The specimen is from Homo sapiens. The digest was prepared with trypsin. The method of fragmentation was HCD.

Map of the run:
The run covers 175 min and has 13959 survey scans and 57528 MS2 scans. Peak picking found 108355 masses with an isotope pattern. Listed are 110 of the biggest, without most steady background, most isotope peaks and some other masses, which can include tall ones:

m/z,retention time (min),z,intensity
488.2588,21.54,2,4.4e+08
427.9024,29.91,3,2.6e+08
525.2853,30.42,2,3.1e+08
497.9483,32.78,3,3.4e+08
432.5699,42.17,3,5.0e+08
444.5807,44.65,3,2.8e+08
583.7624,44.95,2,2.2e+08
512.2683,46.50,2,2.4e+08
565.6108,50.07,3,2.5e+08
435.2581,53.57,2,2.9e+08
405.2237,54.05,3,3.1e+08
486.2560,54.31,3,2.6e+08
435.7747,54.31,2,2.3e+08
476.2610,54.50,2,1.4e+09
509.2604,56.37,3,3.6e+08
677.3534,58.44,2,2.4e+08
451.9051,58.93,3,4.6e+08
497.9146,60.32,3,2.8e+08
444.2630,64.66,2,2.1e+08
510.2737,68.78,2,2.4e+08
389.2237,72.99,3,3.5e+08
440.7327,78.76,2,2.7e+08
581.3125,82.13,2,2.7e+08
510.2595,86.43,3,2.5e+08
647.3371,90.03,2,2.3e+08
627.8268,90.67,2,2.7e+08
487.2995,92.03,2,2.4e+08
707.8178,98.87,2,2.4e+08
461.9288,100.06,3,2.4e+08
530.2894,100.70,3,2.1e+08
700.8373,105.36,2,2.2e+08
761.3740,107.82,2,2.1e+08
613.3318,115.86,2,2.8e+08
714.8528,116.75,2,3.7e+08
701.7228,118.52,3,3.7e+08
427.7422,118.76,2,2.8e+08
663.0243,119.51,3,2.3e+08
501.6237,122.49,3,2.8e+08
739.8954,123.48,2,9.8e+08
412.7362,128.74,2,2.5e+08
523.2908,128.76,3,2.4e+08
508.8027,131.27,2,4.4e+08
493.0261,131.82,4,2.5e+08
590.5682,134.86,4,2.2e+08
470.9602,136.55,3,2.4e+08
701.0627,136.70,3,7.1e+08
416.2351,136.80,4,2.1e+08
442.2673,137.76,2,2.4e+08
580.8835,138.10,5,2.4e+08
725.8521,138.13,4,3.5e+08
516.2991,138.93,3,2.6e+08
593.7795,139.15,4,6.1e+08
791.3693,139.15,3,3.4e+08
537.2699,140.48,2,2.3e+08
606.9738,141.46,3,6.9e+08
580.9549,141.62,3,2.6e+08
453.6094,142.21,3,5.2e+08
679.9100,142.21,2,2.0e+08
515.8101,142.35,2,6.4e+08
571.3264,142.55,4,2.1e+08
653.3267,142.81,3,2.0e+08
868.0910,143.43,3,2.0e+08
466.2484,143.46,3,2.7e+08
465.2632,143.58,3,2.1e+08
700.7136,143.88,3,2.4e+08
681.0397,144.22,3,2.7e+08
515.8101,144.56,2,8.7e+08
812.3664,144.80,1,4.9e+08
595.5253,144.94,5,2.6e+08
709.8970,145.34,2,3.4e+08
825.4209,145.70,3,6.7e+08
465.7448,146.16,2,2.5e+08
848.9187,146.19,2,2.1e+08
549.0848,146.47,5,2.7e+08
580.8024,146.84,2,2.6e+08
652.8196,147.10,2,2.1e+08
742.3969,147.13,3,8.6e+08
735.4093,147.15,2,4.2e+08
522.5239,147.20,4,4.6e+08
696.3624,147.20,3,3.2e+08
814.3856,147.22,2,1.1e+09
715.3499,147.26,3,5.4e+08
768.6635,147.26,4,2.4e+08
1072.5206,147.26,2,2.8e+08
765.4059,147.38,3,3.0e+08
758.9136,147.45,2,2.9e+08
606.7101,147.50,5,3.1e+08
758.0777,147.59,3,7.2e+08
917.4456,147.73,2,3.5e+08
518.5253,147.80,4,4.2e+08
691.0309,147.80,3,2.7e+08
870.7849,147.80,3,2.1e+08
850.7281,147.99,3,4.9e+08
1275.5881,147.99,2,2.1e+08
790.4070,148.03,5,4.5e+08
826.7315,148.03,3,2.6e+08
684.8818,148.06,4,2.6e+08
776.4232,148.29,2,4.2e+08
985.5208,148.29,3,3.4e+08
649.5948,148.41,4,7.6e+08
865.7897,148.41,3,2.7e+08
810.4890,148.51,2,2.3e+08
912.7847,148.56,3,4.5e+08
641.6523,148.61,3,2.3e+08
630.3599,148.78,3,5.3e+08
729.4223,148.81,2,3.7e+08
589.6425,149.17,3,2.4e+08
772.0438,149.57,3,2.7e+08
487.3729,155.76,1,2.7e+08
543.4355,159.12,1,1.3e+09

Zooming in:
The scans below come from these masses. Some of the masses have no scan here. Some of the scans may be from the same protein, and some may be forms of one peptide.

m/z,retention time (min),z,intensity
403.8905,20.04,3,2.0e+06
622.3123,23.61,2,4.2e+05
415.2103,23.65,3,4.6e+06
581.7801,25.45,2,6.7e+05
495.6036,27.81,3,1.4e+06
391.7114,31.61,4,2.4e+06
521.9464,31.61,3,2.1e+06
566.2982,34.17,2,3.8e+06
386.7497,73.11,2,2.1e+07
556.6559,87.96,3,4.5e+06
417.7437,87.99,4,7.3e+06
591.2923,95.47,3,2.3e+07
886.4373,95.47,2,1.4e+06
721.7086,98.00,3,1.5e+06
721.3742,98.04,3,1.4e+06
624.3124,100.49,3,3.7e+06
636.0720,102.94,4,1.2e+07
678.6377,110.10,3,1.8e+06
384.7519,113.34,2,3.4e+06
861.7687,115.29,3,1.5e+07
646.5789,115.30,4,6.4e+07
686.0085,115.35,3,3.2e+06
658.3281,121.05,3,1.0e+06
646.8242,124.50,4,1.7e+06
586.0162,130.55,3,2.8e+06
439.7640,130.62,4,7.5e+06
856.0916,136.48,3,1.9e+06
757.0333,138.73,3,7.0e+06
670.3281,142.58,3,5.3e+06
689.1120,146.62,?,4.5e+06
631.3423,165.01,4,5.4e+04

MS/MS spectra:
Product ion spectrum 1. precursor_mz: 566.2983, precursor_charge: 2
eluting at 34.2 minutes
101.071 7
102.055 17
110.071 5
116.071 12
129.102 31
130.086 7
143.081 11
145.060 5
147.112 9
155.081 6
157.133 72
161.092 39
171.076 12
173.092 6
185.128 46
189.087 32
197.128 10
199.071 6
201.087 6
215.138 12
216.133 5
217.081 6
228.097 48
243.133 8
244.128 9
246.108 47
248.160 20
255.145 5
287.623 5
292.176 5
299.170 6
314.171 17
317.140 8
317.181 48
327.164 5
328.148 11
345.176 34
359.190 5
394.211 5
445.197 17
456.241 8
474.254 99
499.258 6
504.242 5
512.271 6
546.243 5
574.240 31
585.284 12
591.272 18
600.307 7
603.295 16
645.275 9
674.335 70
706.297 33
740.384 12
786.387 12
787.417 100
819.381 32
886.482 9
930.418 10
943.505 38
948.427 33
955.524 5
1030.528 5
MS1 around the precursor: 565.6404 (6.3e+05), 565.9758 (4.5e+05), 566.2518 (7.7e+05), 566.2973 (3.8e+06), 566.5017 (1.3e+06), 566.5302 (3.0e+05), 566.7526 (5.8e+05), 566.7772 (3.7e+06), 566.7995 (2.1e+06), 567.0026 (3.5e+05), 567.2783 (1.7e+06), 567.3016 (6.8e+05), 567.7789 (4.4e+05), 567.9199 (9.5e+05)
Peptide: TSGVIAEPETK 99%
From: Protein phosphatase Mn(2+)-dependent 1K (PPM1K, Q8N3J5)
Fragment assignments:
- 787.417: y(7)
- 474.254: y(4)
- 157.133: internal IA-CO
- 674.335: y(6)
- 228.097: b(3)-H2O
- 317.181: a(4)
- 246.108: b(3)
- 185.128: internal IA
- 161.092: a(2)
- 943.505: y(9)
- 345.176: b(4)
- 189.087: b(2)
- 129.102: y(1)-H2O
- 248.160: y(2)
- 102.055: imm(E)
- 314.171: internal IAE
- 603.295: y(5)
- 585.284: y(5)-H2O
- 171.076: b(2)-H2O
- 328.148: internal PET
- 147.112: y(1)
- 244.128: internal SGV
- 886.482: y(8)
- 456.241: y(4)-H2O
- 130.086: y(1)-NH3
- 173.092: internal AE-CO
- 201.087: internal AE
- 394.211: y(7)++
- 145.060: internal SG
- 359.190: y(3)-H2O
- 327.164: b(4)-H2O

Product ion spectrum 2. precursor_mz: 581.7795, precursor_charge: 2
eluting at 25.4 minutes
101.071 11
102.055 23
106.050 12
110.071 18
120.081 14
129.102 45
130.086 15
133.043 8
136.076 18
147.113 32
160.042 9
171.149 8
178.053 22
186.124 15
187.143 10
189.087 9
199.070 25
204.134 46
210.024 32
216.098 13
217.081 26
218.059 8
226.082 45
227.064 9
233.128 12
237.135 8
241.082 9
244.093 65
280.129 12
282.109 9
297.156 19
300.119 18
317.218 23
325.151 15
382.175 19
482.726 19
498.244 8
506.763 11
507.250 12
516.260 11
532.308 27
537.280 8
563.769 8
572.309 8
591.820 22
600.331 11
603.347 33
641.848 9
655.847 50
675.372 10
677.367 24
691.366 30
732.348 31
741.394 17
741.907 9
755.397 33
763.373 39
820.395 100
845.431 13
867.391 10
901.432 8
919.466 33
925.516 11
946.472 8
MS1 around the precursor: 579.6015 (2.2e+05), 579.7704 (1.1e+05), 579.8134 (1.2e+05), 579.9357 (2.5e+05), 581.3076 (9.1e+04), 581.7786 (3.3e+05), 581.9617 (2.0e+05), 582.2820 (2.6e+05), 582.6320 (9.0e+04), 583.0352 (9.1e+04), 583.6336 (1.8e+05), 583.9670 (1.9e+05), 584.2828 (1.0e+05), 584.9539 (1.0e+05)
Peptide: ENVGC[Carbamidomethyl]ASQIGK 99%
From: Protein phosphatase Mn(2+)-dependent 1K (PPM1K, Q8N3J5)
Fragment assignments:
- 820.395: y(8)
- 244.093: b(2)
- 204.134: y(2)
- 129.102: y(1)-H2O
- 226.082: b(2)-H2O
- 763.373: y(7)
- 919.466: y(9)
- 603.347: y(6)
- 147.113: y(1)
- 532.308: y(5)
- 317.218: y(3)
- 102.055: a(1)
- 382.175: b(4)-H2O
- 186.124: y(2)-H2O
- 325.151: b(3)-H2O
- 130.086: y(1)-NH3
- 216.098: a(2)
- 101.071: imm(Q)
- 227.064: b(2)-NH3
- 218.059: internal GC[Carbamidomethyl]
- 133.043: imm(C(cam))

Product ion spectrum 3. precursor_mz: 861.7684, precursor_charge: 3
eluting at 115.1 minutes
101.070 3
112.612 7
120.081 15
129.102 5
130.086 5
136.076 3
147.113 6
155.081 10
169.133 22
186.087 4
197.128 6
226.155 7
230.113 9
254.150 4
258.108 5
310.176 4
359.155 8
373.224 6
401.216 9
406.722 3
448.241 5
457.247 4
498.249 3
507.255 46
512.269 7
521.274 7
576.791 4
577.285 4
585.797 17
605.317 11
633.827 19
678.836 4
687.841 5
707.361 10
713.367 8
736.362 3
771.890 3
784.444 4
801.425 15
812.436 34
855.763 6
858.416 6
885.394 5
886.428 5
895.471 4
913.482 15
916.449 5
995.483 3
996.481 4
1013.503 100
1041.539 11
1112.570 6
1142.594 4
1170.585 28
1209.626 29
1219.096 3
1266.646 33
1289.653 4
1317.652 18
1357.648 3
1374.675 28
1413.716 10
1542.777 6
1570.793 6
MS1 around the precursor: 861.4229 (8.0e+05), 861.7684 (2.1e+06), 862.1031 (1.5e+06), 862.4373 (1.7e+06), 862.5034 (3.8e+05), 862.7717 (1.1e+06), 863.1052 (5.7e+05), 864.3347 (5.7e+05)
Peptide: ANSVRNAVTQEFGPVPDTARYYK 99%
From: Aconitate hydratase, mitochondrial (ACO2, Q99798)
Fragment assignments:
- 1013.503: y(8)
- 507.255: y(8)++
- 812.436: b(8)
- 1266.646: y(11)
- 1209.626: y(10)
- 1170.585: b(11)
- 1374.675: b(13)
- 169.133: internal PV-CO
- 633.827: y(11)++
- 1317.652: b(12)
- 585.797: b(11)++
- 801.425: y(6)
- 913.482: b(9)
- 120.081: imm(F)
- 1041.539: b(10)
- 605.317: y(10)++
- 155.081: internal GP
- 1413.716: y(12)
- 707.361: y(12)++
- 230.113: internal TQ
- 401.216: y(6)++
- 359.155: internal TQE
- 713.367: b(7)
- 521.274: b(10)++
- 512.269: b(10)-H2O++
- 1570.793: b(15)
- 147.113: y(1)
- 197.128: internal PV
- 1112.570: y(9)
- 855.763: prec-H2O+++
- 687.841: b(13)++
- 258.108: internal QE
- 916.449: y(7)
- 886.428: y(15)++
- 129.102: y(1)-H2O
- 448.241: b(9)-H2O++
- 130.086: y(1)-NH3
- 1289.653: a(12)
- 186.087: b(2)
- 1142.594: a(11)
- 254.150: internal GPV
- 576.791: b(11)-H2O++
- 895.471: b(9)-H2O
- 577.285: b(11)-NH3++
- 457.247: b(9)++
- 310.176: y(2)
- 784.444: a(8)
- 996.481: y(8)-NH3
- 678.836: b(13)-H2O++
- 101.070: imm(Q)
- 136.076: imm(Y)
- 736.362: b(14)++
- 1219.096: b(22)++
- 406.722: b(8)++
- 498.249: y(8)-H2O++
- 1357.648: b(13)-NH3

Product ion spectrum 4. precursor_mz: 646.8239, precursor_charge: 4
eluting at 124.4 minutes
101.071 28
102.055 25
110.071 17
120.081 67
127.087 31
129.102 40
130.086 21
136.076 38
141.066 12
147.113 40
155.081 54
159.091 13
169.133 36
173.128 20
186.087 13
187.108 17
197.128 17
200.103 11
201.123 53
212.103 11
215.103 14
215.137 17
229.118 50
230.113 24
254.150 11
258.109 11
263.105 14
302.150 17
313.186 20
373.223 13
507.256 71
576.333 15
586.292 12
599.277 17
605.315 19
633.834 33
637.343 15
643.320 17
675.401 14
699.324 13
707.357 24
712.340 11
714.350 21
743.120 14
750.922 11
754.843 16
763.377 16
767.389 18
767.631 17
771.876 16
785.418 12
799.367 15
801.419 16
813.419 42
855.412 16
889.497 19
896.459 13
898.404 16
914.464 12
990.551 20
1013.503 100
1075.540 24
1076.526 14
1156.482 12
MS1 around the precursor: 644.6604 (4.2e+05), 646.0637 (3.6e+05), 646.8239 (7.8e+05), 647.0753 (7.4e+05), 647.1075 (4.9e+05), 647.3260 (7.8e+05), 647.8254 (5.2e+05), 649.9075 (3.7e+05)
Relative to scan 3, this peptide measures about 0.98 Da heavier. The peaks in common include that scan's b(2), y(1), y(6), y(8), y(8)++, y(10)++, y(11)++ and y(12)++. Shifted by that mass, divided by the ion's charge: scan 3's b(7) to 714.350, b(8) to 813.419, b(9) to 914.464, b(11)++ to 586.292.
Peptide: ANSVRN[Deamidated]AVTQEFGPVPDTARYYK 90%; or AN[Deamidated]SVRNAVTQEFGPVPDTARYYK 5%
From: Aconitate hydratase, mitochondrial (ACO2, Q99798)
Fragment assignments, taking the likeliest candidate:
- 1013.503: y(8)
- 507.256: y(8)++
- 120.081: imm(F)
- 155.081: internal GP
- 201.123: internal VT
- 813.419: b(8)
- 129.102: y(1)-H2O
- 147.113: y(1)
- 136.076: imm(Y)
- 169.133: internal PV-CO
- 633.834: y(11)++
- 127.087: internal GP-CO
- 101.071: imm(Q)
- 102.055: imm(E)
- 230.113: internal TQ
- 707.357: y(12)++
- 714.350: b(7)
- 130.086: y(1)-NH3
- 173.128: internal VT-CO
- 605.315: y(10)++
- 643.320: b(6)
- 302.150: internal FGP
- 197.128: internal PV
- 187.108: internal SV
- 763.377: y(13)-NH3++
- 801.419: y(6)
- 771.876: y(13)++
- 186.087: b(2)
- 896.459: b(9)-H2O
- 914.464: b(9)
- 586.292: b(11)++
- 212.103: internal TQ-H2O
- 254.150: internal GPV
- 258.109: internal QE

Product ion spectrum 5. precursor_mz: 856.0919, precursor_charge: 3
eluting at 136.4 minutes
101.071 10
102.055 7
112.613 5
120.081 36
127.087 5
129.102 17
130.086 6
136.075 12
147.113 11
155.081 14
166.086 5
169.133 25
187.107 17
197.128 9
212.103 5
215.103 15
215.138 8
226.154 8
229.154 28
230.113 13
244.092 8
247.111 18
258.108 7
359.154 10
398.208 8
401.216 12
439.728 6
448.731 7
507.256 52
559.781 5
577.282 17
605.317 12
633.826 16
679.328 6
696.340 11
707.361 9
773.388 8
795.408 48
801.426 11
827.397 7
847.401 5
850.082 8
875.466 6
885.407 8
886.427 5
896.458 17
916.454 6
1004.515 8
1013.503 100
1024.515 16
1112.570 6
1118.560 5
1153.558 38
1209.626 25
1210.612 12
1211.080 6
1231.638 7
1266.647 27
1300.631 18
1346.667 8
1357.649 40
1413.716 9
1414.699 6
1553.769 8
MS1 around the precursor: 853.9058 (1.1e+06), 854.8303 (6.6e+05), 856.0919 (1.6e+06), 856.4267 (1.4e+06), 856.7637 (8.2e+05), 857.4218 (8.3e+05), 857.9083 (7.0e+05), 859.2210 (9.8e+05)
Peptide: AN[Ammonia-loss]SVRNAVTQEFGPVPDTARYYK 35%; or ANSVRN[Ammonia-loss]AVTQEFGPVPDTARYYK 35%
From: Aconitate hydratase, mitochondrial (ACO2, Q99798), if the peptide is right
Fragment assignments, taking the likeliest candidate:
- 1013.503: y(8)
- 507.256: y(8)++
- 795.408: b(8)
- 1357.649: b(13)
- 1153.558: b(11)
- 120.081: imm(F)
- 1266.647: y(11)
- 1209.626: y(10)
- 169.133: internal PV-CO
- 1300.631: b(12)
- 577.282: b(11)++
- 129.102: y(1)-H2O
- 187.107: internal SV
- 896.458: b(9)
- 1024.515: b(10)
- 633.826: y(11)++
- 155.081: internal GP
- 230.113: internal TQ
- 136.075: imm(Y)
- 401.216: y(6)++
- 605.317: y(10)++
- 801.426: y(6)
- 696.340: b(7)
- 147.113: y(1)
- 101.071: imm(Q)
- 359.154: internal TQE
- 1413.716: y(12)
- 707.361: y(12)++
- 197.128: internal PV
- 850.082: prec-H2O+++
- 398.208: b(8)++
- 1553.769: b(15)
- 448.731: b(9)++
- 827.397: y(14)-NH3++
- 258.108: internal QE
- 102.055: imm(E)
- 916.454: y(7)
- 130.086: y(1)-NH3
- 1112.570: y(9)
- 439.728: b(9)-H2O++
- 679.328: b(13)++
- 886.427: y(15)++
- 212.103: internal TQ-H2O
- 127.087: internal GP-CO

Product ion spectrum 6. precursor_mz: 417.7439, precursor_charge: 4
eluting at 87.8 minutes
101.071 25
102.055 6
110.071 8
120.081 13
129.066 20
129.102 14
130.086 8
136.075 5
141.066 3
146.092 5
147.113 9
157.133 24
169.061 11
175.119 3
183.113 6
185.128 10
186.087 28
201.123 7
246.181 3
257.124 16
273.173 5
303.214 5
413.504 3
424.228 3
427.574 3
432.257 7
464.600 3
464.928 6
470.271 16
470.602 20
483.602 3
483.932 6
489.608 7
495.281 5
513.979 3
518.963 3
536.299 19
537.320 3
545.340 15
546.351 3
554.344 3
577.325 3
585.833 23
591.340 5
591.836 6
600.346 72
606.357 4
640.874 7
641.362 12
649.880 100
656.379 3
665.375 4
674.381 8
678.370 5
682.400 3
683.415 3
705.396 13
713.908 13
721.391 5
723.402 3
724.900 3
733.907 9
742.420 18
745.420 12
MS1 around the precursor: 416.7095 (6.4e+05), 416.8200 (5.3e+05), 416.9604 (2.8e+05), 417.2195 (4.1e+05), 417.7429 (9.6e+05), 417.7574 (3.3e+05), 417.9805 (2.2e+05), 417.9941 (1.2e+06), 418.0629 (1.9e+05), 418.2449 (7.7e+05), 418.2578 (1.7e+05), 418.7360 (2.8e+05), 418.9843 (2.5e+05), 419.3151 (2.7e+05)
Peptide: IAGQVGRLQAELERK 99%
From: F-box only protein 41 (FBXO41, Q8TF61)
Fragment assignments:
- 649.880: y(11)++
- 600.346: y(10)++
- 186.087: internal GQ
- 101.071: imm(Q)
- 157.133: a(2)
- 129.066: internal AG
- 742.420: y(13)++
- 257.124: internal AGQ
- 545.340: y(4)
- 129.102: y(1)-H2O
- 713.908: y(12)++
- 705.396: y(12)-NH3++
- 641.362: y(11)-NH3++
- 745.420: y(6)
- 185.128: b(2)
- 147.113: y(1)
- 733.907: y(13)-NH3++
- 674.381: y(5)
- 130.086: y(1)-NH3
- 432.257: y(3)
- 640.874: y(11)-H2O++
- 591.836: y(10)-NH3++
- 102.055: imm(E)
- 303.214: y(2)
- 273.173: y(4)++
- 495.281: y(13)+++
- 591.340: y(10)-H2O++
- 665.375: b(7)-NH3
- 656.379: y(5)-H2O
- 682.400: b(7)
- 518.963: y(14)+++

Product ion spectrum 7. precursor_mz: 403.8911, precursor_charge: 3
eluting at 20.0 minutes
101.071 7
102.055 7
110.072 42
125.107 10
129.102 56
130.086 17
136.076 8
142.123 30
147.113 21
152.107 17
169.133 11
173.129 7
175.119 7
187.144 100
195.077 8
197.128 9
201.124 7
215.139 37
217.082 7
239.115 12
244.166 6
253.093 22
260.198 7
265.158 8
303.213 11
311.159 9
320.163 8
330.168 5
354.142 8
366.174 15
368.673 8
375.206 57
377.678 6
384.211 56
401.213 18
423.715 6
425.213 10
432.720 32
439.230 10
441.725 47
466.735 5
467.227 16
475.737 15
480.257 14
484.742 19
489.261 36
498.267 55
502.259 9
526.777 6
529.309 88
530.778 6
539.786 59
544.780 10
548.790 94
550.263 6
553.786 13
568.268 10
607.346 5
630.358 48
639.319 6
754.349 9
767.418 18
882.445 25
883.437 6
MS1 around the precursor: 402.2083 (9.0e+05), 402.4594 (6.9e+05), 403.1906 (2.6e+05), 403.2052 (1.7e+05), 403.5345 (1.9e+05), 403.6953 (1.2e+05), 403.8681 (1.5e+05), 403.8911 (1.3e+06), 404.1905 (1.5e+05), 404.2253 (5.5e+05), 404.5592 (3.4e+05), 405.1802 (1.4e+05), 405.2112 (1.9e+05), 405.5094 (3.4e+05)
Peptide: LTIDHTPERK 99%
From: Protein phosphatase Mn(2+)-dependent 1K (PPM1K, Q8N3J5)
Fragment assignments:
- 187.144: a(2)
- 548.790: y(9)++
- 529.309: y(4)
- 539.786: y(9)-H2O++
- 375.206: y(6)-H2O++
- 384.211: y(6)++
- 129.102: y(1)-H2O
- 498.267: y(8)++
- 630.358: y(5)
- 441.725: y(7)++
- 110.072: imm(H)
- 215.139: b(2)
- 489.261: y(8)-H2O++
- 432.720: y(7)-H2O++
- 882.445: y(7)
- 253.093: internal DH
- 147.113: y(1)
- 767.418: y(6)
- 130.086: y(1)-NH3
- 467.227: internal TIDH
- 366.174: internal IDH
- 239.115: internal HT
- 303.213: y(2)
- 197.128: b(2)-H2O
- 265.158: y(4)++
- 354.142: internal DHT
- 102.055: imm(E)
- 330.168: internal TID

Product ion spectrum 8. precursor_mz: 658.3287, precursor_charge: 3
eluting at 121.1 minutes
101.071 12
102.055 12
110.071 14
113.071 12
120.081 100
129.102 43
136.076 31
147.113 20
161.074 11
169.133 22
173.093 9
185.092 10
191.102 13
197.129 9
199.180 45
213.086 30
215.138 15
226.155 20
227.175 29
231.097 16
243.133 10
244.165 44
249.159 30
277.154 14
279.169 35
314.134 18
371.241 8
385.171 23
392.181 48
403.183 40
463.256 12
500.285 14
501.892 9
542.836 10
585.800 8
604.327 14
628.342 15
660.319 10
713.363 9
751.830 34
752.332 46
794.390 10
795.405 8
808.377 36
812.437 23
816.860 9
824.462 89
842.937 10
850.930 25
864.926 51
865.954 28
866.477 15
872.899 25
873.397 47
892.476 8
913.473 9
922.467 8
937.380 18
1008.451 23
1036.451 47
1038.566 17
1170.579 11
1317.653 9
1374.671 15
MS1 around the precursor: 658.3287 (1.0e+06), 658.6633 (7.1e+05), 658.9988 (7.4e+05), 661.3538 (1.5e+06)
Against scan 3, this peptide measures about 610.32 Da lighter. The peaks in common include that scan's b(7), b(8), b(9), b(11), b(11)++, b(12) and b(13). Shifted by that mass: scan 3's y(6) to 191.102 (y(2) here), y(8) to 403.183 (y(4) here).
Peptide: ANSVRNAVTQEFGPVPDTA 99%
From: Aconitate hydratase, mitochondrial (ACO2, Q99798)
Fragment assignments:
- 120.081: imm(F)
- 403.183: y(4)
- 850.930: y(16)++
- 812.437: b(8)
- 385.171: y(4)-H2O
- 314.134: internal PDT
- 1374.671: b(13)
- 191.102: y(2)
- 102.055: imm(E)
- 101.071: imm(Q)
- 1170.579: b(11)
- 1317.653: b(12)
- 913.473: b(9)
- 173.093: y(2)-H2O
- 713.363: b(7)
- 795.405: b(8)-NH3
- 585.800: b(11)++

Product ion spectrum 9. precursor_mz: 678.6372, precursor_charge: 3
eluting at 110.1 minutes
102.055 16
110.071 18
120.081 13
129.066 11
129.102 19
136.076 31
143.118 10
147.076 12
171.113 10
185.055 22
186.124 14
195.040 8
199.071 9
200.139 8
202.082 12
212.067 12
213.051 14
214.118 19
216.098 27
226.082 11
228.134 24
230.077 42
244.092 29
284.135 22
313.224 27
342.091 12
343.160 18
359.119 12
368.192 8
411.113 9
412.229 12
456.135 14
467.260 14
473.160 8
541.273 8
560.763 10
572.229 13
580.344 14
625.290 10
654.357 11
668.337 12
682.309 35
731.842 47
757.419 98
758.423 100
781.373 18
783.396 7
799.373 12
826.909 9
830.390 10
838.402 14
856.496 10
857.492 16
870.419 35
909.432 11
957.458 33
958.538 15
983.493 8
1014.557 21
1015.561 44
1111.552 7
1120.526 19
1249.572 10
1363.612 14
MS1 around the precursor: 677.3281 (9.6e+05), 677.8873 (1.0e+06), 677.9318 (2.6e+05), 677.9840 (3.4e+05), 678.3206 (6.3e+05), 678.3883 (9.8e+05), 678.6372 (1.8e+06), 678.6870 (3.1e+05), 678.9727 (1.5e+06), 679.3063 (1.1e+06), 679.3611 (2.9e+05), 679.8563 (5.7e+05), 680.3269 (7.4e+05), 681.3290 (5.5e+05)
Peptide: DNENVVNEYSSELEKHQ 99%
From: Fibrinogen beta chain (FGB, P02675)
Fragment assignments:
- 731.842: y(12)++
- 230.077: b(2)
- 870.419: y(7)
- 682.309: y(11)++
- 957.458: y(8)
- 136.076: imm(Y)
- 244.092: internal NE
- 216.098: internal NE-CO
- 284.135: y(2)
- 214.118: internal NV
- 1120.526: y(9)
- 110.071: imm(H)
- 781.373: y(13)++
- 343.160: internal ENV
- 102.055: imm(E)
- 838.402: y(14)++
- 1363.612: y(11)
- 213.051: b(2)-NH3
- 186.124: internal NV-CO
- 456.135: b(4)-NH3
- 572.229: b(5)
- 212.067: b(2)-H2O
- 202.082: a(2)
- 342.091: b(3)-NH3
- 412.229: y(3)
- 359.119: b(3)
- 147.076: y(1)
- 129.066: y(1)-H2O
- 654.357: y(5)
- 226.082: internal NE-H2O
- 625.290: y(10)++
- 560.763: y(9)++
- 1249.572: y(10)
- 473.160: b(4)
- 541.273: y(4)
- 783.396: y(6)

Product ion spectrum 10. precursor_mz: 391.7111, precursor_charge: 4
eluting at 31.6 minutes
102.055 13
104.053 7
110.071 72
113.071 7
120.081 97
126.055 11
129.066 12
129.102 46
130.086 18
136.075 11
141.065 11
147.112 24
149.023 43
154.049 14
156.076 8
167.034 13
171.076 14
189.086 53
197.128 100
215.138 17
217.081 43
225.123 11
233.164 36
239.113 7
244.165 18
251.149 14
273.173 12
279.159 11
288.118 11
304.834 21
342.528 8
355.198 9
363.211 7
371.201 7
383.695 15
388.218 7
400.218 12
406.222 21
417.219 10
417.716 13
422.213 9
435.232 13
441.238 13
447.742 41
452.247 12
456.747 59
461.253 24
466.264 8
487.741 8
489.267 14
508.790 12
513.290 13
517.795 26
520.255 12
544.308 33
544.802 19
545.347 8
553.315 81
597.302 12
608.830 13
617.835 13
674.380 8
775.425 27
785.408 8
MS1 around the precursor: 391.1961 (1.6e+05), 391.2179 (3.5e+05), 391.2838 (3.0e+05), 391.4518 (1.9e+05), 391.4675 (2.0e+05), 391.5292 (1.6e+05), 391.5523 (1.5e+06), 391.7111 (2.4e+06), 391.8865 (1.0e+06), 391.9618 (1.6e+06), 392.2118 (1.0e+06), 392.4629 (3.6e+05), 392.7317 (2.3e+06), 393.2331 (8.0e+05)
Peptide: ELSEALTRHGVSHK 99%
From: Glycine--tRNA ligase (GARS1, P41250)
Fragment assignments:
- 553.315: y(10)++
- 110.071: imm(H)
- 129.102: y(1)-H2O
- 544.308: y(10)-H2O++
- 517.795: y(9)++
- 461.253: y(8)++
- 147.112: y(1)
- 544.802: y(10)-NH3++
- 130.086: y(1)-NH3
- 215.138: a(2)
- 617.835: y(11)++
- 441.238: y(12)+++
- 102.055: a(1)
- 608.830: y(11)-H2O++
- 452.247: y(8)-H2O++
- 508.790: y(9)-H2O++
- 288.118: internal SEA
- 225.123: b(2)-H2O
- 371.201: y(3)

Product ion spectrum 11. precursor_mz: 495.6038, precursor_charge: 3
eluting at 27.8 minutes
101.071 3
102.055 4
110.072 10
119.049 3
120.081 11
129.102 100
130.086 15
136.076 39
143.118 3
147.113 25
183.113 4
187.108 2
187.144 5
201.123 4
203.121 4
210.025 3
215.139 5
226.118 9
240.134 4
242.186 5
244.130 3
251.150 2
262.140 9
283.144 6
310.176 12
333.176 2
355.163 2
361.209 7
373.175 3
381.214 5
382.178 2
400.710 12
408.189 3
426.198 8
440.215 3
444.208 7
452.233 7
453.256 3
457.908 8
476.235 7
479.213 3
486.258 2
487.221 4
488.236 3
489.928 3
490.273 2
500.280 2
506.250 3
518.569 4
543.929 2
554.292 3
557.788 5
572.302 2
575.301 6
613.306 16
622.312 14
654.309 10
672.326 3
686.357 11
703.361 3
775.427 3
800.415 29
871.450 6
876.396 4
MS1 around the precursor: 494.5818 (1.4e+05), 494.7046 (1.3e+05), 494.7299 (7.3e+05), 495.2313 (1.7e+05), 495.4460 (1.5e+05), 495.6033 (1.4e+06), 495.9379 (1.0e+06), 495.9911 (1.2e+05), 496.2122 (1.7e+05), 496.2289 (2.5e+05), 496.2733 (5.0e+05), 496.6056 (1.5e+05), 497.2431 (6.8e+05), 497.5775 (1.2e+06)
Peptide: LKEDKAPQVDVDK 99%
From: Glycine--tRNA ligase (GARS1, P41250)
Fragment assignments:
- 129.102: y(1)-H2O
- 800.415: y(7)
- 147.113: y(1)
- 613.306: y(11)-H2O++
- 130.086: y(1)-NH3
- 622.312: y(11)++
- 400.710: y(7)++
- 686.357: y(12)++
- 654.309: internal PQVDVD
- 262.140: y(2)
- 457.908: y(12)+++
- 444.208: internal EDKA
- 476.235: y(4)
- 361.209: y(3)
- 575.301: y(5)
- 871.450: y(8)
- 242.186: b(2)
- 557.788: y(10)++
- 102.055: imm(E)
- 440.215: internal PQVD
- 244.130: y(2)-H2O
- 703.361: y(6)
- 101.071: imm(Q)
- 554.292: b(10)-NH3++
- 489.928: prec-NH3+++
- 486.258: b(4)
- 500.280: y(9)++

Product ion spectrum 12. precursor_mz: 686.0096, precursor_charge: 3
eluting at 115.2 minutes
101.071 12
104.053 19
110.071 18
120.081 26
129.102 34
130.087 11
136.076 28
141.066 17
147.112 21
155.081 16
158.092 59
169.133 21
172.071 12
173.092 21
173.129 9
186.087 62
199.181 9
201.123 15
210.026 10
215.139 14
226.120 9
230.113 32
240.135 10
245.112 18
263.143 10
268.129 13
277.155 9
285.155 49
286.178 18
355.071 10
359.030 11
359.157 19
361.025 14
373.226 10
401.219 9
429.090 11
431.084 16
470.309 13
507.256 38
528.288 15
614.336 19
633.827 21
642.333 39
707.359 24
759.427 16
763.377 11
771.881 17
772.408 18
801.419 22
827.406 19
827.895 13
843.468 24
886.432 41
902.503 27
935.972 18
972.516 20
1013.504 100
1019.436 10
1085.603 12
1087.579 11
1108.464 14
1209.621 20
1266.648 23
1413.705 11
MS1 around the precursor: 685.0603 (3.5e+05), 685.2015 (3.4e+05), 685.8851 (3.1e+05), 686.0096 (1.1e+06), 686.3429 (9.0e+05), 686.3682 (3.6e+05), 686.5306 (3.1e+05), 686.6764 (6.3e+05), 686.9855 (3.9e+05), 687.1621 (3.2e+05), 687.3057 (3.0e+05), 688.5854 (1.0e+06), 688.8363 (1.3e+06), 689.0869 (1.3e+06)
Relative to scan 3, the neutral mass is about 527.28 Da lighter. Shared peaks include scan 3's y(8), y(8)++, y(10), y(11), y(11)++, y(12), y(12)++ and y(15)++. Shifted by that mass: that scan's b(7) to 186.087 (b(2) here), b(8) to 285.155 (b(3) here).
Peptide: NAVTQEFGPVPDTARYYK 99%
From: Aconitate hydratase, mitochondrial (ACO2, Q99798)
Fragment assignments:
- 1013.504: y(8)
- 186.087: b(2)
- 158.092: a(2)
- 285.155: b(3)
- 886.432: y(15)++
- 507.256: y(8)++
- 129.102: y(1)-H2O
- 230.113: internal TQ
- 136.076: imm(Y)
- 120.081: imm(F)
- 707.359: y(12)++
- 1266.648: y(11)
- 801.419: y(6)
- 147.112: y(1)
- 173.092: internal TA
- 633.827: y(11)++
- 1209.621: y(10)
- 827.406: y(14)-NH3++
- 359.157: internal TQE
- 935.972: y(16)++
- 771.881: y(13)++
- 155.081: internal GP
- 201.123: internal VT
- 268.129: b(3)-NH3
- 101.071: imm(Q)
- 1413.705: y(12)
- 130.087: y(1)-NH3
- 173.129: internal VT-CO
- 401.219: y(6)++

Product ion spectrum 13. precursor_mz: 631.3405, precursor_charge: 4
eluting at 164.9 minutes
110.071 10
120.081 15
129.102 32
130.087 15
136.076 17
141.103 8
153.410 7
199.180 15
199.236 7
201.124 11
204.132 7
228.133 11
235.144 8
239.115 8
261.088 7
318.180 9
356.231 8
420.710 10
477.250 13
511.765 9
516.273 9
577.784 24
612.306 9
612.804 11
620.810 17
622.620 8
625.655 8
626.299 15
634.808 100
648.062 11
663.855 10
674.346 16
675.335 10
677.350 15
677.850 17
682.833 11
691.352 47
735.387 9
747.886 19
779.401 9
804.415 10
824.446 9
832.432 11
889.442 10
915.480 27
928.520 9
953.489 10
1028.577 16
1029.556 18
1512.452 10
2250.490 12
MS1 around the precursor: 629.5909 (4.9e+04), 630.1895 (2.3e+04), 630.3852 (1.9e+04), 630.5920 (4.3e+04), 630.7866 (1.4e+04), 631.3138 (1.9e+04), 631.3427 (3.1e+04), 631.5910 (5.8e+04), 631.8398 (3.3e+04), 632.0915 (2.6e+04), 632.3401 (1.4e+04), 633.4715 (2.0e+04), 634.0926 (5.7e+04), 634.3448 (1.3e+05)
Peptide: FRGHLDNISNNLLIGAINIENGK 90%
From: Aconitate hydratase, mitochondrial (ACO2, Q99798)
Fragment assignments:
- 634.808: b(11)++
- 691.352: b(12)++
- 129.102: y(1)-H2O
- 915.480: y(9)
- 577.784: b(10)++
- 747.886: b(13)++
- 1029.556: b(19)-H2O++
- 674.346: y(6)
- 1028.577: y(10)
- 130.087: y(1)-NH3
- 626.299: b(11)-NH3++
- 120.081: imm(F)
- 477.250: b(8)++
- 682.833: b(12)-NH3++
- 228.133: internal NI
- 201.124: internal IS
- 953.489: b(8)
- 420.710: b(7)++
- 110.071: imm(H)
- 318.180: y(3)
- 824.446: b(15)-NH3++
- 511.765: b(9)-H2O++
- 204.132: y(2)

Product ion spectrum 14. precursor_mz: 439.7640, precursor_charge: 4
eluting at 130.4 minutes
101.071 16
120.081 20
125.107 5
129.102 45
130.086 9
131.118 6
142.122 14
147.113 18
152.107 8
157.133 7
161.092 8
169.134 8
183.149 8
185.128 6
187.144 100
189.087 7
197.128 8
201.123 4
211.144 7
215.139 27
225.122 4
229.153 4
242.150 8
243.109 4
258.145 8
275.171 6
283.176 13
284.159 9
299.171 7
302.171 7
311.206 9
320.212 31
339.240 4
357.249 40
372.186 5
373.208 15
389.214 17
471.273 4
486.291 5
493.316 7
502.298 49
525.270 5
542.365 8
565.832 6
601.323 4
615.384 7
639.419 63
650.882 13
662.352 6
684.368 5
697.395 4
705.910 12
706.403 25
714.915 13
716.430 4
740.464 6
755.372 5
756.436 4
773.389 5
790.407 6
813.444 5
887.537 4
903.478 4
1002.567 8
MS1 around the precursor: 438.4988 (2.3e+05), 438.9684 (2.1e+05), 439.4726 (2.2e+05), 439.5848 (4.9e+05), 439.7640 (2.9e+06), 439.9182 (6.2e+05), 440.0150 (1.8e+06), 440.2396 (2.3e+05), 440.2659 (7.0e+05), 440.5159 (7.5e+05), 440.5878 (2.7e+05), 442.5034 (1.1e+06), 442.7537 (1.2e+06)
Peptide: LTIQGLKDFTPGKPLK 99%
From: Aconitate hydratase, mitochondrial (ACO2, Q99798)
Fragment assignments:
- 187.144: a(2)
- 639.419: y(6)
- 129.102: y(1)-H2O
- 357.249: y(3)
- 320.212: y(6)++
- 215.139: b(2)
- 706.403: y(13)-NH3++
- 120.081: imm(F)
- 147.113: y(1)
- 101.071: imm(Q)
- 283.176: internal PGK
- 650.882: y(12)++
- 714.915: y(13)++
- 705.910: y(13)-H2O++
- 130.086: y(1)-NH3
- 542.365: y(5)
- 1002.567: y(9)
- 197.128: b(2)-H2O
- 183.149: internal PL-CO
- 242.150: internal IQ
- 493.316: internal PGKPL
- 211.144: internal PL
- 299.171: internal IQG
- 740.464: y(7)
- 565.832: y(10)++
- 339.240: y(3)-H2O
- 887.537: y(8)
Likely interfering peptide: TSIAIDTIINQK, charge 3, m/z 439.58; its peaks: b(2) 189.087, y(2) 275.171, b(3) 302.171, b(4) 373.208, y(3) 389.214, b(5) 486.291, y(4) 502.298, y(5) 615.384, y(6) 716.430

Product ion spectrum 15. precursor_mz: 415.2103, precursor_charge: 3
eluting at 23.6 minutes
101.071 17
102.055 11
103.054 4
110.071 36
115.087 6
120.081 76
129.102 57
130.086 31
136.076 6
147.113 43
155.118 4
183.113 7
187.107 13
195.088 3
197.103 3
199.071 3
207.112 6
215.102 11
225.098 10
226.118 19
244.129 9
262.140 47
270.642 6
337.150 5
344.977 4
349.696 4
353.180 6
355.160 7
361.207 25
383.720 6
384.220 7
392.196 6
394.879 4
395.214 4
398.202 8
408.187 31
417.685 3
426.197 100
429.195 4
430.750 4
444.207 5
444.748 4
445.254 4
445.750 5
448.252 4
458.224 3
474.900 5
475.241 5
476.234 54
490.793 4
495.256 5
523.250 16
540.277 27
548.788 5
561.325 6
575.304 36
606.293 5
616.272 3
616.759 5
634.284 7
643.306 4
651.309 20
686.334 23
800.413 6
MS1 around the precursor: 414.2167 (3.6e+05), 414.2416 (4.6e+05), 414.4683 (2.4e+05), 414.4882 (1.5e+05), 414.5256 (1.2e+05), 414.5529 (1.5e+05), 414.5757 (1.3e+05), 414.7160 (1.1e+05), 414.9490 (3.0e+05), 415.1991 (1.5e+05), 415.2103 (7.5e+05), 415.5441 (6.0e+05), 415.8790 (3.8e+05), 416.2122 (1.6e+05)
Compared with scan 11, this peptide measures about 241.18 Da lighter. Recurring here: that scan's y(1), y(2), y(3), y(4), y(5) and y(7).
Peptide: EDKAPQVDVDK 99%
From: Glycine--tRNA ligase (GARS1, P41250)
Fragment assignments:
- 426.197: b(4)-H2O
- 129.102: y(1)-H2O
- 476.234: y(4)
- 262.140: y(2)
- 147.113: y(1)
- 575.304: y(5)
- 130.086: y(1)-NH3
- 361.207: y(3)
- 686.334: y(6)-NH3
- 651.309: b(6)-H2O
- 226.118: internal PQ
- 101.071: imm(Q)
- 523.250: b(5)-H2O
- 187.107: internal VD-CO
- 215.102: internal VD
- 102.055: a(1)
- 244.129: y(2)-H2O
- 355.160: b(3)-H2O
- 392.196: y(7)-NH3++
- 800.413: y(7)
- 548.788: y(10)-H2O++
- 444.207: b(4)
- 429.195: internal VDVD
- 458.224: y(4)-H2O

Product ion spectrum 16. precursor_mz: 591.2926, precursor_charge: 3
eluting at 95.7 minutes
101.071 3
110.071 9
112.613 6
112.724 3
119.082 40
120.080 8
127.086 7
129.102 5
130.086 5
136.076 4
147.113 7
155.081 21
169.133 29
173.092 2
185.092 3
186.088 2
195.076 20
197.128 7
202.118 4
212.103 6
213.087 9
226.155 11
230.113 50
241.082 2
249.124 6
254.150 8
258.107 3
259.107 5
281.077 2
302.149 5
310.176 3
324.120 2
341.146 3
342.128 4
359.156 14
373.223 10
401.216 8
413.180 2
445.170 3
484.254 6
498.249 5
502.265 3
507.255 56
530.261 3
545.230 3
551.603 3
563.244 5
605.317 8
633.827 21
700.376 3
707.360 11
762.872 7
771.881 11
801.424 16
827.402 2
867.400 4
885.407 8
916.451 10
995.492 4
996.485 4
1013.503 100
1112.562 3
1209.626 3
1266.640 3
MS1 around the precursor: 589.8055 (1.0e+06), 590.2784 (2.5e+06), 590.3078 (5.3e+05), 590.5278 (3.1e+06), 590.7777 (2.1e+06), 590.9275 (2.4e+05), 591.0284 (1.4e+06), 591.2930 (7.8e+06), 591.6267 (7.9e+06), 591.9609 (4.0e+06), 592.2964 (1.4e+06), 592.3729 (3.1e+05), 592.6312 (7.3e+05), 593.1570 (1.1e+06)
Relative to scan 12, this peptide measures about 284.15 Da lighter. The peaks in common include that scan's y(6)++, y(8), y(8)++, y(10), y(11), y(11)++, y(12)++ and y(13)++.
Peptide: TQEFGPVPDTARYYK 99%
From: Aconitate hydratase, mitochondrial (ACO2, Q99798)
Fragment assignments:
- 1013.503: y(8)
- 507.255: y(8)++
- 230.113: b(2)
- 169.133: internal PV-CO
- 633.827: y(11)++
- 155.081: internal GP
- 801.424: y(6)
- 359.156: b(3)
- 707.360: y(12)++
- 771.881: y(13)++
- 916.451: y(7)
- 213.087: b(2)-NH3
- 605.317: y(10)++
- 254.150: internal GPV
- 120.080: imm(F)
- 401.216: y(6)++
- 147.113: y(1)
- 127.086: internal GP-CO
- 762.872: y(13)-H2O++
- 197.128: internal PV
- 212.103: b(2)-H2O
- 129.102: y(1)-H2O
- 302.149: internal FGP
- 563.244: b(5)
- 130.086: y(1)-NH3
- 498.249: y(8)-H2O++
- 996.485: y(8)-NH3
- 136.076: imm(Y)
- 995.492: y(8)-H2O
- 342.128: b(3)-NH3
- 202.118: a(2)
- 258.107: internal QE
- 1112.562: y(9)
- 1266.640: y(11)
- 1209.626: y(10)
- 101.071: imm(Q)
- 310.176: y(2)
- 545.230: b(5)-H2O
- 341.146: b(3)-H2O
- 700.376: y(5)
- 827.402: y(14)-NH3++
- 173.092: internal TA

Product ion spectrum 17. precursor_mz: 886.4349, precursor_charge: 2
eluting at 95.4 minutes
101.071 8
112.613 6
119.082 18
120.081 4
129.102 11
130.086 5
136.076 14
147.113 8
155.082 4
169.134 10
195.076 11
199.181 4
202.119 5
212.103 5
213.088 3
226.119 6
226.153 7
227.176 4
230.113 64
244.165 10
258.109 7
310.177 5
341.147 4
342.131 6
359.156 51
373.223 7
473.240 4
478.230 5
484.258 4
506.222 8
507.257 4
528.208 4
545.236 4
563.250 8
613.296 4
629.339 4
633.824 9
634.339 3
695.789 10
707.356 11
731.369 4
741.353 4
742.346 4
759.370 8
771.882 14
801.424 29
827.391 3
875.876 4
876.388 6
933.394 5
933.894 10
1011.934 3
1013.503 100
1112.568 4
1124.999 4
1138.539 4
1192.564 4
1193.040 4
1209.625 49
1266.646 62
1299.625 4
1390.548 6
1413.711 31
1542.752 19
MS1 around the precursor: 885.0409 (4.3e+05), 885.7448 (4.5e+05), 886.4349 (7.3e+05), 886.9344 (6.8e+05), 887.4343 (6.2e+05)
The same neutral mass as scan 16, at another charge and at about the same time. The peaks in common include scan 16's y(8), y(8)++, y(9), y(10), y(11), y(11)++, y(12)++ and y(13)++.
Peptide: TQEFGPVPDTARYYK 99%
From: Aconitate hydratase, mitochondrial (ACO2, Q99798)
Fragment assignments:
- 1013.503: y(8)
- 230.113: b(2)
- 1266.646: y(11)
- 359.156: b(3)
- 1209.625: y(10)
- 1413.711: y(12)
- 801.424: y(6)
- 1542.752: y(13)
- 136.076: imm(Y)
- 771.882: y(13)++
- 129.102: y(1)-H2O
- 707.356: y(12)++
- 633.824: y(11)++
- 506.222: b(4)
- 101.071: imm(Q)
- 563.250: b(5)
- 759.370: b(7)
- 147.113: y(1)
- 258.109: internal QE
- 342.131: b(3)-NH3
- 478.230: a(4)
- 310.177: y(2)
- 212.103: b(2)-H2O
- 202.119: a(2)
- 130.086: y(1)-NH3
- 507.257: y(8)++
- 545.236: b(5)-H2O
- 155.082: internal GP
- 473.240: y(3)
- 1112.568: y(9)
- 629.339: y(4)
- 731.369: a(7)
- 120.081: imm(F)
- 1299.625: b(12)
- 741.353: b(7)-H2O
- 742.346: b(7)-NH3
- 341.147: b(3)-H2O
- 827.391: y(14)-NH3++
- 213.088: b(2)-NH3

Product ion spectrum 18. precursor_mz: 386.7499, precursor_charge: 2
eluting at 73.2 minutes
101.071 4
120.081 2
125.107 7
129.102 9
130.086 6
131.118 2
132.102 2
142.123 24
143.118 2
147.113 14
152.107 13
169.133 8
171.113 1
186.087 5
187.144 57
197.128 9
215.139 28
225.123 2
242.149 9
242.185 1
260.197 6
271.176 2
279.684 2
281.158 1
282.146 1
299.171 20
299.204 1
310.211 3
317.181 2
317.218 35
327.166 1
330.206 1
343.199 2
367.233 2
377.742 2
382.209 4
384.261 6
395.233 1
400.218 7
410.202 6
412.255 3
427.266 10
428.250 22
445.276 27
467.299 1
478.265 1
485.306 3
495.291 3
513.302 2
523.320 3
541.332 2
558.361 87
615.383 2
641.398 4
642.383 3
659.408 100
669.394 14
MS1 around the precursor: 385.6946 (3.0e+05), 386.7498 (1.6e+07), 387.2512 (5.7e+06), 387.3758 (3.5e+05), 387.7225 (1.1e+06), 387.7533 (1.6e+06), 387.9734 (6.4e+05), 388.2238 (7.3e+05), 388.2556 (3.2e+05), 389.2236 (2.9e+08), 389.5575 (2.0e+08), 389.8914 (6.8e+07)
Peptide: LTIQGLK 65%; or LTLQGLK 30%
From: Aconitate hydratase, mitochondrial (ACO2, Q99798) (or a close relative)
Fragment assignments, taking the likeliest candidate:
- 659.408: y(6)
- 558.361: y(5)
- 187.144: a(2)
- 317.218: y(3)
- 215.139: b(2)
- 445.276: y(4)
- 428.250: y(4)-NH3
- 299.171: internal IQG
- 147.113: y(1)
- 427.266: y(4)-H2O
- 197.128: b(2)-H2O
- 129.102: y(1)-H2O
- 242.149: internal IQ
- 400.218: internal TIQG
- 260.197: y(2)
- 130.086: y(1)-NH3
- 186.087: internal QG
- 641.398: y(6)-H2O
- 101.071: imm(Q)
- 412.255: internal IQGL
- 495.291: b(5)-H2O
- 310.211: b(3)-H2O
- 485.306: a(5)
- 642.383: y(6)-NH3
- 513.302: b(5)
- 343.199: internal TIQ
- 279.684: y(5)++
- 143.118: internal GL-CO
- 377.742: prec-H2O++
- 541.332: y(5)-NH3
- 330.206: y(6)++
- 242.185: y(2)-H2O
- 171.113: internal GL

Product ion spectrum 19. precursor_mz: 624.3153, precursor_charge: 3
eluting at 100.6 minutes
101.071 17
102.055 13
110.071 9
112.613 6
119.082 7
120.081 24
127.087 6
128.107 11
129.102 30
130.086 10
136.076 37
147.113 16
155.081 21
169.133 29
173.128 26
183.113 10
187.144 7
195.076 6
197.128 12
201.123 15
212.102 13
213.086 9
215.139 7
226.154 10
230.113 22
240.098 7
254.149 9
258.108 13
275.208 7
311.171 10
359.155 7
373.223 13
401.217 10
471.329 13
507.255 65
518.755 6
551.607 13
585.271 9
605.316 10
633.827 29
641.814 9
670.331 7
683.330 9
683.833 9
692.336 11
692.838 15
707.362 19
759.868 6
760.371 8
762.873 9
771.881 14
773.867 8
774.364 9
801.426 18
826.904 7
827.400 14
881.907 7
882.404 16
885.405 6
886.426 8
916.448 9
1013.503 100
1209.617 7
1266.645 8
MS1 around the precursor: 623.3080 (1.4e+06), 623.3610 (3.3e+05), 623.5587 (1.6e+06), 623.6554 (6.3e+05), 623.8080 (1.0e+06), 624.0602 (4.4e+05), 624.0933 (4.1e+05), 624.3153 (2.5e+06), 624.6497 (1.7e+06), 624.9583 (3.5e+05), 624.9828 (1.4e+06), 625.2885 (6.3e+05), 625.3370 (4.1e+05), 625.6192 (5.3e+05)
Compared with scan 16, this peptide measures about 99.07 Da heavier. The peaks in common include that scan's y(8), y(8)++, y(10), y(10)++, y(11), y(11)++, y(12)++ and y(13)++.
Peptide: VTQEFGPVPDTARYYK 99%
From: Aconitate hydratase, mitochondrial (ACO2, Q99798)
Fragment assignments:
- 1013.503: y(8)
- 507.255: y(8)++
- 136.076: imm(Y)
- 129.102: y(1)-H2O
- 633.827: y(11)++
- 169.133: internal PV-CO
- 173.128: a(2)
- 120.081: imm(F)
- 230.113: internal TQ
- 155.081: internal GP
- 707.362: y(12)++
- 801.426: y(6)
- 101.071: imm(Q)
- 147.113: y(1)
- 201.123: b(2)
- 827.400: y(14)-NH3++
- 771.881: y(13)++
- 258.108: internal QE
- 212.102: internal TQ-H2O
- 102.055: imm(E)
- 197.128: internal PV
- 605.316: y(10)++
- 183.113: b(2)-H2O
- 130.086: y(1)-NH3
- 311.171: b(3)-H2O
- 401.217: y(6)++
- 213.086: internal PD
- 916.448: y(7)
- 762.873: y(13)-H2O++
- 254.149: internal GPV
- 886.426: y(15)++
- 1266.645: y(11)
- 359.155: internal TQE
- 826.904: y(14)-H2O++
- 240.098: internal QE-H2O
- 1209.617: y(10)
- 127.087: internal GP-CO

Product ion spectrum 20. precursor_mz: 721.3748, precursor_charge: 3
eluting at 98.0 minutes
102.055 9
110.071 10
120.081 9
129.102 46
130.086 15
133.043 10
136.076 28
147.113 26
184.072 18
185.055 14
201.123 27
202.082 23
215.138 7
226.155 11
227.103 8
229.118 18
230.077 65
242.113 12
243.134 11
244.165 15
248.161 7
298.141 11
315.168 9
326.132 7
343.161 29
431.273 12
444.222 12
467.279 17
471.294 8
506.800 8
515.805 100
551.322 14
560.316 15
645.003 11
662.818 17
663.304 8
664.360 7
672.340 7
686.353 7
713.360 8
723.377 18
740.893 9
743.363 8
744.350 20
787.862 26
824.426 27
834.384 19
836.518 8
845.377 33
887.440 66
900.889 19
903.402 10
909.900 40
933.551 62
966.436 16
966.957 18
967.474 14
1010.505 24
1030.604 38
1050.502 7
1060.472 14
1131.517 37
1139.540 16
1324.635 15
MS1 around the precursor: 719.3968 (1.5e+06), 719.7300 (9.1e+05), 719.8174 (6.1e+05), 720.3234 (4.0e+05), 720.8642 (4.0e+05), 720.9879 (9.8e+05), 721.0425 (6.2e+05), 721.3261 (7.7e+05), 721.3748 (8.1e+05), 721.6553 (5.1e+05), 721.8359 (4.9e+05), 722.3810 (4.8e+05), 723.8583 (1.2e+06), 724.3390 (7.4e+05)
Peptide: VEC[Carbamidomethyl]GPKYPEAPPSVRFVTK picked at isotope +1 90%
From: Ubiquitin-conjugating enzyme E2 variant 2 (UBE2V2, Q15819)
Fragment assignments:
- 515.805: y(9)++
- 933.551: y(8)
- 129.102: y(1)-H2O
- 1030.604: y(9)
- 1131.517: b(10)
- 136.076: imm(Y)
- 201.123: a(2)
- 147.113: y(1)
- 834.384: b(7)
- 229.118: b(2)
- 467.279: y(8)++
- 130.086: y(1)-NH3
- 551.322: y(10)++
- 1060.472: b(9)
- 298.141: internal PEA
- 645.003: y(17)+++
- 133.043: imm(C(cam))
- 120.081: imm(F)
- 102.055: imm(E)
- 506.800: y(9)-H2O++
- 663.304: b(12)++
- 686.353: internal PKYPEA
- 664.360: y(12)++
- 248.161: y(2)

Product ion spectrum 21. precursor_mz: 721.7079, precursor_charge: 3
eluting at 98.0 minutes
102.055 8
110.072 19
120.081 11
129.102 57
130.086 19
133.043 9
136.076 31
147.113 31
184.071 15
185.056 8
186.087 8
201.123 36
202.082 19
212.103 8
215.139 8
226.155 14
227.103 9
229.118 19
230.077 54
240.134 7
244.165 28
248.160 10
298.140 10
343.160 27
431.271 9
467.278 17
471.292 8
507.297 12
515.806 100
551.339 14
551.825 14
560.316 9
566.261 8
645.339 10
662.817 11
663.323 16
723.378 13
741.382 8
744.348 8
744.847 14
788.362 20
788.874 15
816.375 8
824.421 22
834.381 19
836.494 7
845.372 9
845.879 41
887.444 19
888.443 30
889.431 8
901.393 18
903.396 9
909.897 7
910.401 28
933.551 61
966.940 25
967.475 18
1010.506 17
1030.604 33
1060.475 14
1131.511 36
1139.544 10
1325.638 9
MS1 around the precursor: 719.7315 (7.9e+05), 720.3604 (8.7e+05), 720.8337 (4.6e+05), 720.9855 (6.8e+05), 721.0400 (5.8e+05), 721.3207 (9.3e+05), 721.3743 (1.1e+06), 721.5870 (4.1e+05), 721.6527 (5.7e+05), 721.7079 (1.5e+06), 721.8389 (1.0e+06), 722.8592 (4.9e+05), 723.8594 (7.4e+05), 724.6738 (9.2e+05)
Peptide: VEC[Carbamidomethyl]GPKYPEAPPSVRFVTK picked at isotope +2 90%
From: Ubiquitin-conjugating enzyme E2 variant 2 (UBE2V2, Q15819)
Fragment assignments:
- 515.806: y(9)++
- 933.551: y(8)
- 129.102: y(1)-H2O
- 201.123: a(2)
- 1131.511: b(10)
- 1030.604: y(9)
- 147.113: y(1)
- 136.076: imm(Y)
- 834.381: b(7)
- 229.118: b(2)
- 130.086: y(1)-NH3
- 467.278: y(8)++
- 1060.475: b(9)
- 226.155: internal PK
- 507.297: y(9)-NH3++
- 120.081: imm(F)
- 248.160: y(2)
- 298.140: internal PEA
- 133.043: imm(C(cam))
- 227.103: internal PE
- 102.055: imm(E)
- 816.375: b(7)-H2O
- 566.261: b(10)++
- 836.494: y(7)

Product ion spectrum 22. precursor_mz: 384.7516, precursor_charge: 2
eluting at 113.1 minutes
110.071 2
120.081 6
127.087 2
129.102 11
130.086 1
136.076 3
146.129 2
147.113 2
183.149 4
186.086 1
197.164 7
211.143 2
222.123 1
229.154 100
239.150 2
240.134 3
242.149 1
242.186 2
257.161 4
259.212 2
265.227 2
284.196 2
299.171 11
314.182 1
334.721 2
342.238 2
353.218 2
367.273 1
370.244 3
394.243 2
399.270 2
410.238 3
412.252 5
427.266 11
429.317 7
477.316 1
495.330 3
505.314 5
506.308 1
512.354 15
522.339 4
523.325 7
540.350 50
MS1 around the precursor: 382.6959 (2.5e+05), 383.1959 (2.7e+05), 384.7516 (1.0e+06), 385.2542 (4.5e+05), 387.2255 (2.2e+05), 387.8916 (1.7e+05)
Peptide: KQGLLPL 90%
From: Aconitate hydratase, mitochondrial (ACO2, Q99798)
Fragment assignments:
- 229.154: y(2)
- 540.350: b(5)
- 512.354: a(5)
- 299.171: internal QGL
- 427.266: b(4)
- 523.325: b(5)-NH3
- 412.252: internal QGLL
- 257.161: b(2)
- 522.339: b(5)-H2O
- 240.134: b(2)-NH3
- 410.238: b(4)-NH3
- 399.270: a(4)
- 284.196: internal GLL
- 239.150: b(2)-H2O
- 211.143: y(2)-H2O
- 342.238: y(3)
- 314.182: b(3)
- 186.086: internal QG

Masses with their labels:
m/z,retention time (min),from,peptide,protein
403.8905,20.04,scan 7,LTIDHTPERK,PPM1K
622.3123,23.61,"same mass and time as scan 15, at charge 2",EDKAPQVDVDK,GARS1
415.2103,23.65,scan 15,EDKAPQVDVDK,GARS1
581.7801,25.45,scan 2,ENVGC[Carbamidomethyl]ASQIGK,PPM1K
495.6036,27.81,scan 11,LKEDKAPQVDVDK,GARS1
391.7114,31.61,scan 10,ELSEALTRHGVSHK,GARS1
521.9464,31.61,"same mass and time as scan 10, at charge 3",ELSEALTRHGVSHK,GARS1
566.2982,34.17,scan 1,TSGVIAEPETK,PPM1K
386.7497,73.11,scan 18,LTIQGLK (I or L uncertain),ACO2 (or a close relative)
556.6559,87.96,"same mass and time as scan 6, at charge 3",IAGQVGRLQAELERK,FBXO41
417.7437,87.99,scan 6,IAGQVGRLQAELERK,FBXO41
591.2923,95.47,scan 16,TQEFGPVPDTARYYK,ACO2
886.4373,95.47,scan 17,TQEFGPVPDTARYYK,ACO2
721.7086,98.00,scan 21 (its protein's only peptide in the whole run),VEC[Carbamidomethyl]GPKYPEAPPSVRFVTK picked at isotope +2,UBE2V2 (rests on one peptide)
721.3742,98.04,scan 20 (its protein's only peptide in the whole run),VEC[Carbamidomethyl]GPKYPEAPPSVRFVTK picked at isotope +1,UBE2V2 (rests on one peptide)
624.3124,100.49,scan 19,VTQEFGPVPDTARYYK,ACO2
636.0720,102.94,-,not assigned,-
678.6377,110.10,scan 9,DNENVVNEYSSELEKHQ,FGB
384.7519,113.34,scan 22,KQGLLPL,ACO2
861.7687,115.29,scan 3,ANSVRNAVTQEFGPVPDTARYYK,ACO2
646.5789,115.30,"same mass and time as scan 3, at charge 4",ANSVRNAVTQEFGPVPDTARYYK,ACO2
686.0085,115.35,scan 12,NAVTQEFGPVPDTARYYK,ACO2
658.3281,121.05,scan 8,ANSVRNAVTQEFGPVPDTA,ACO2
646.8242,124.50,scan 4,ANSVRN[Deamidated]AVTQEFGPVPDTARYYK (site uncertain),ACO2
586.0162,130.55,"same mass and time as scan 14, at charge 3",LTIQGLKDFTPGKPLK,ACO2
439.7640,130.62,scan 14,LTIQGLKDFTPGKPLK,ACO2
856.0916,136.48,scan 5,AN[Ammonia-loss]SVRNAVTQEFGPVPDTARYYK (only a guess),"ACO2, if the peptide is right"
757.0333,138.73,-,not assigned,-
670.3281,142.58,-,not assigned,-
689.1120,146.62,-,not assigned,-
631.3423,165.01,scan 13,FRGHLDNISNNLLIGAINIENGK,ACO2

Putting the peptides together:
- Scans 1, 2 and 7: 3 peptides of Protein phosphatase Mn(2+)-dependent 1K (PPM1K, Q8N3J5). These scans cover residues 93-103, 222-231 and 271-281 of its 372 residues.
- Scans 3, 4, 8, 12, 13, 14, 16, 17, 18, 19 and 22: 9 peptides of Aconitate hydratase, mitochondrial (ACO2, Q99798). These scans cover residues 606-651, 701-707 and 724-739 of its 780 residues. 1 of the peptides could also come from a close relative. Scan 5 may belong here too.
- Scans 10, 11 and 15: 3 peptides of Glycine--tRNA ligase (GARS1, P41250). These scans cover residues 81-93 and 633-646 of its 739 residues.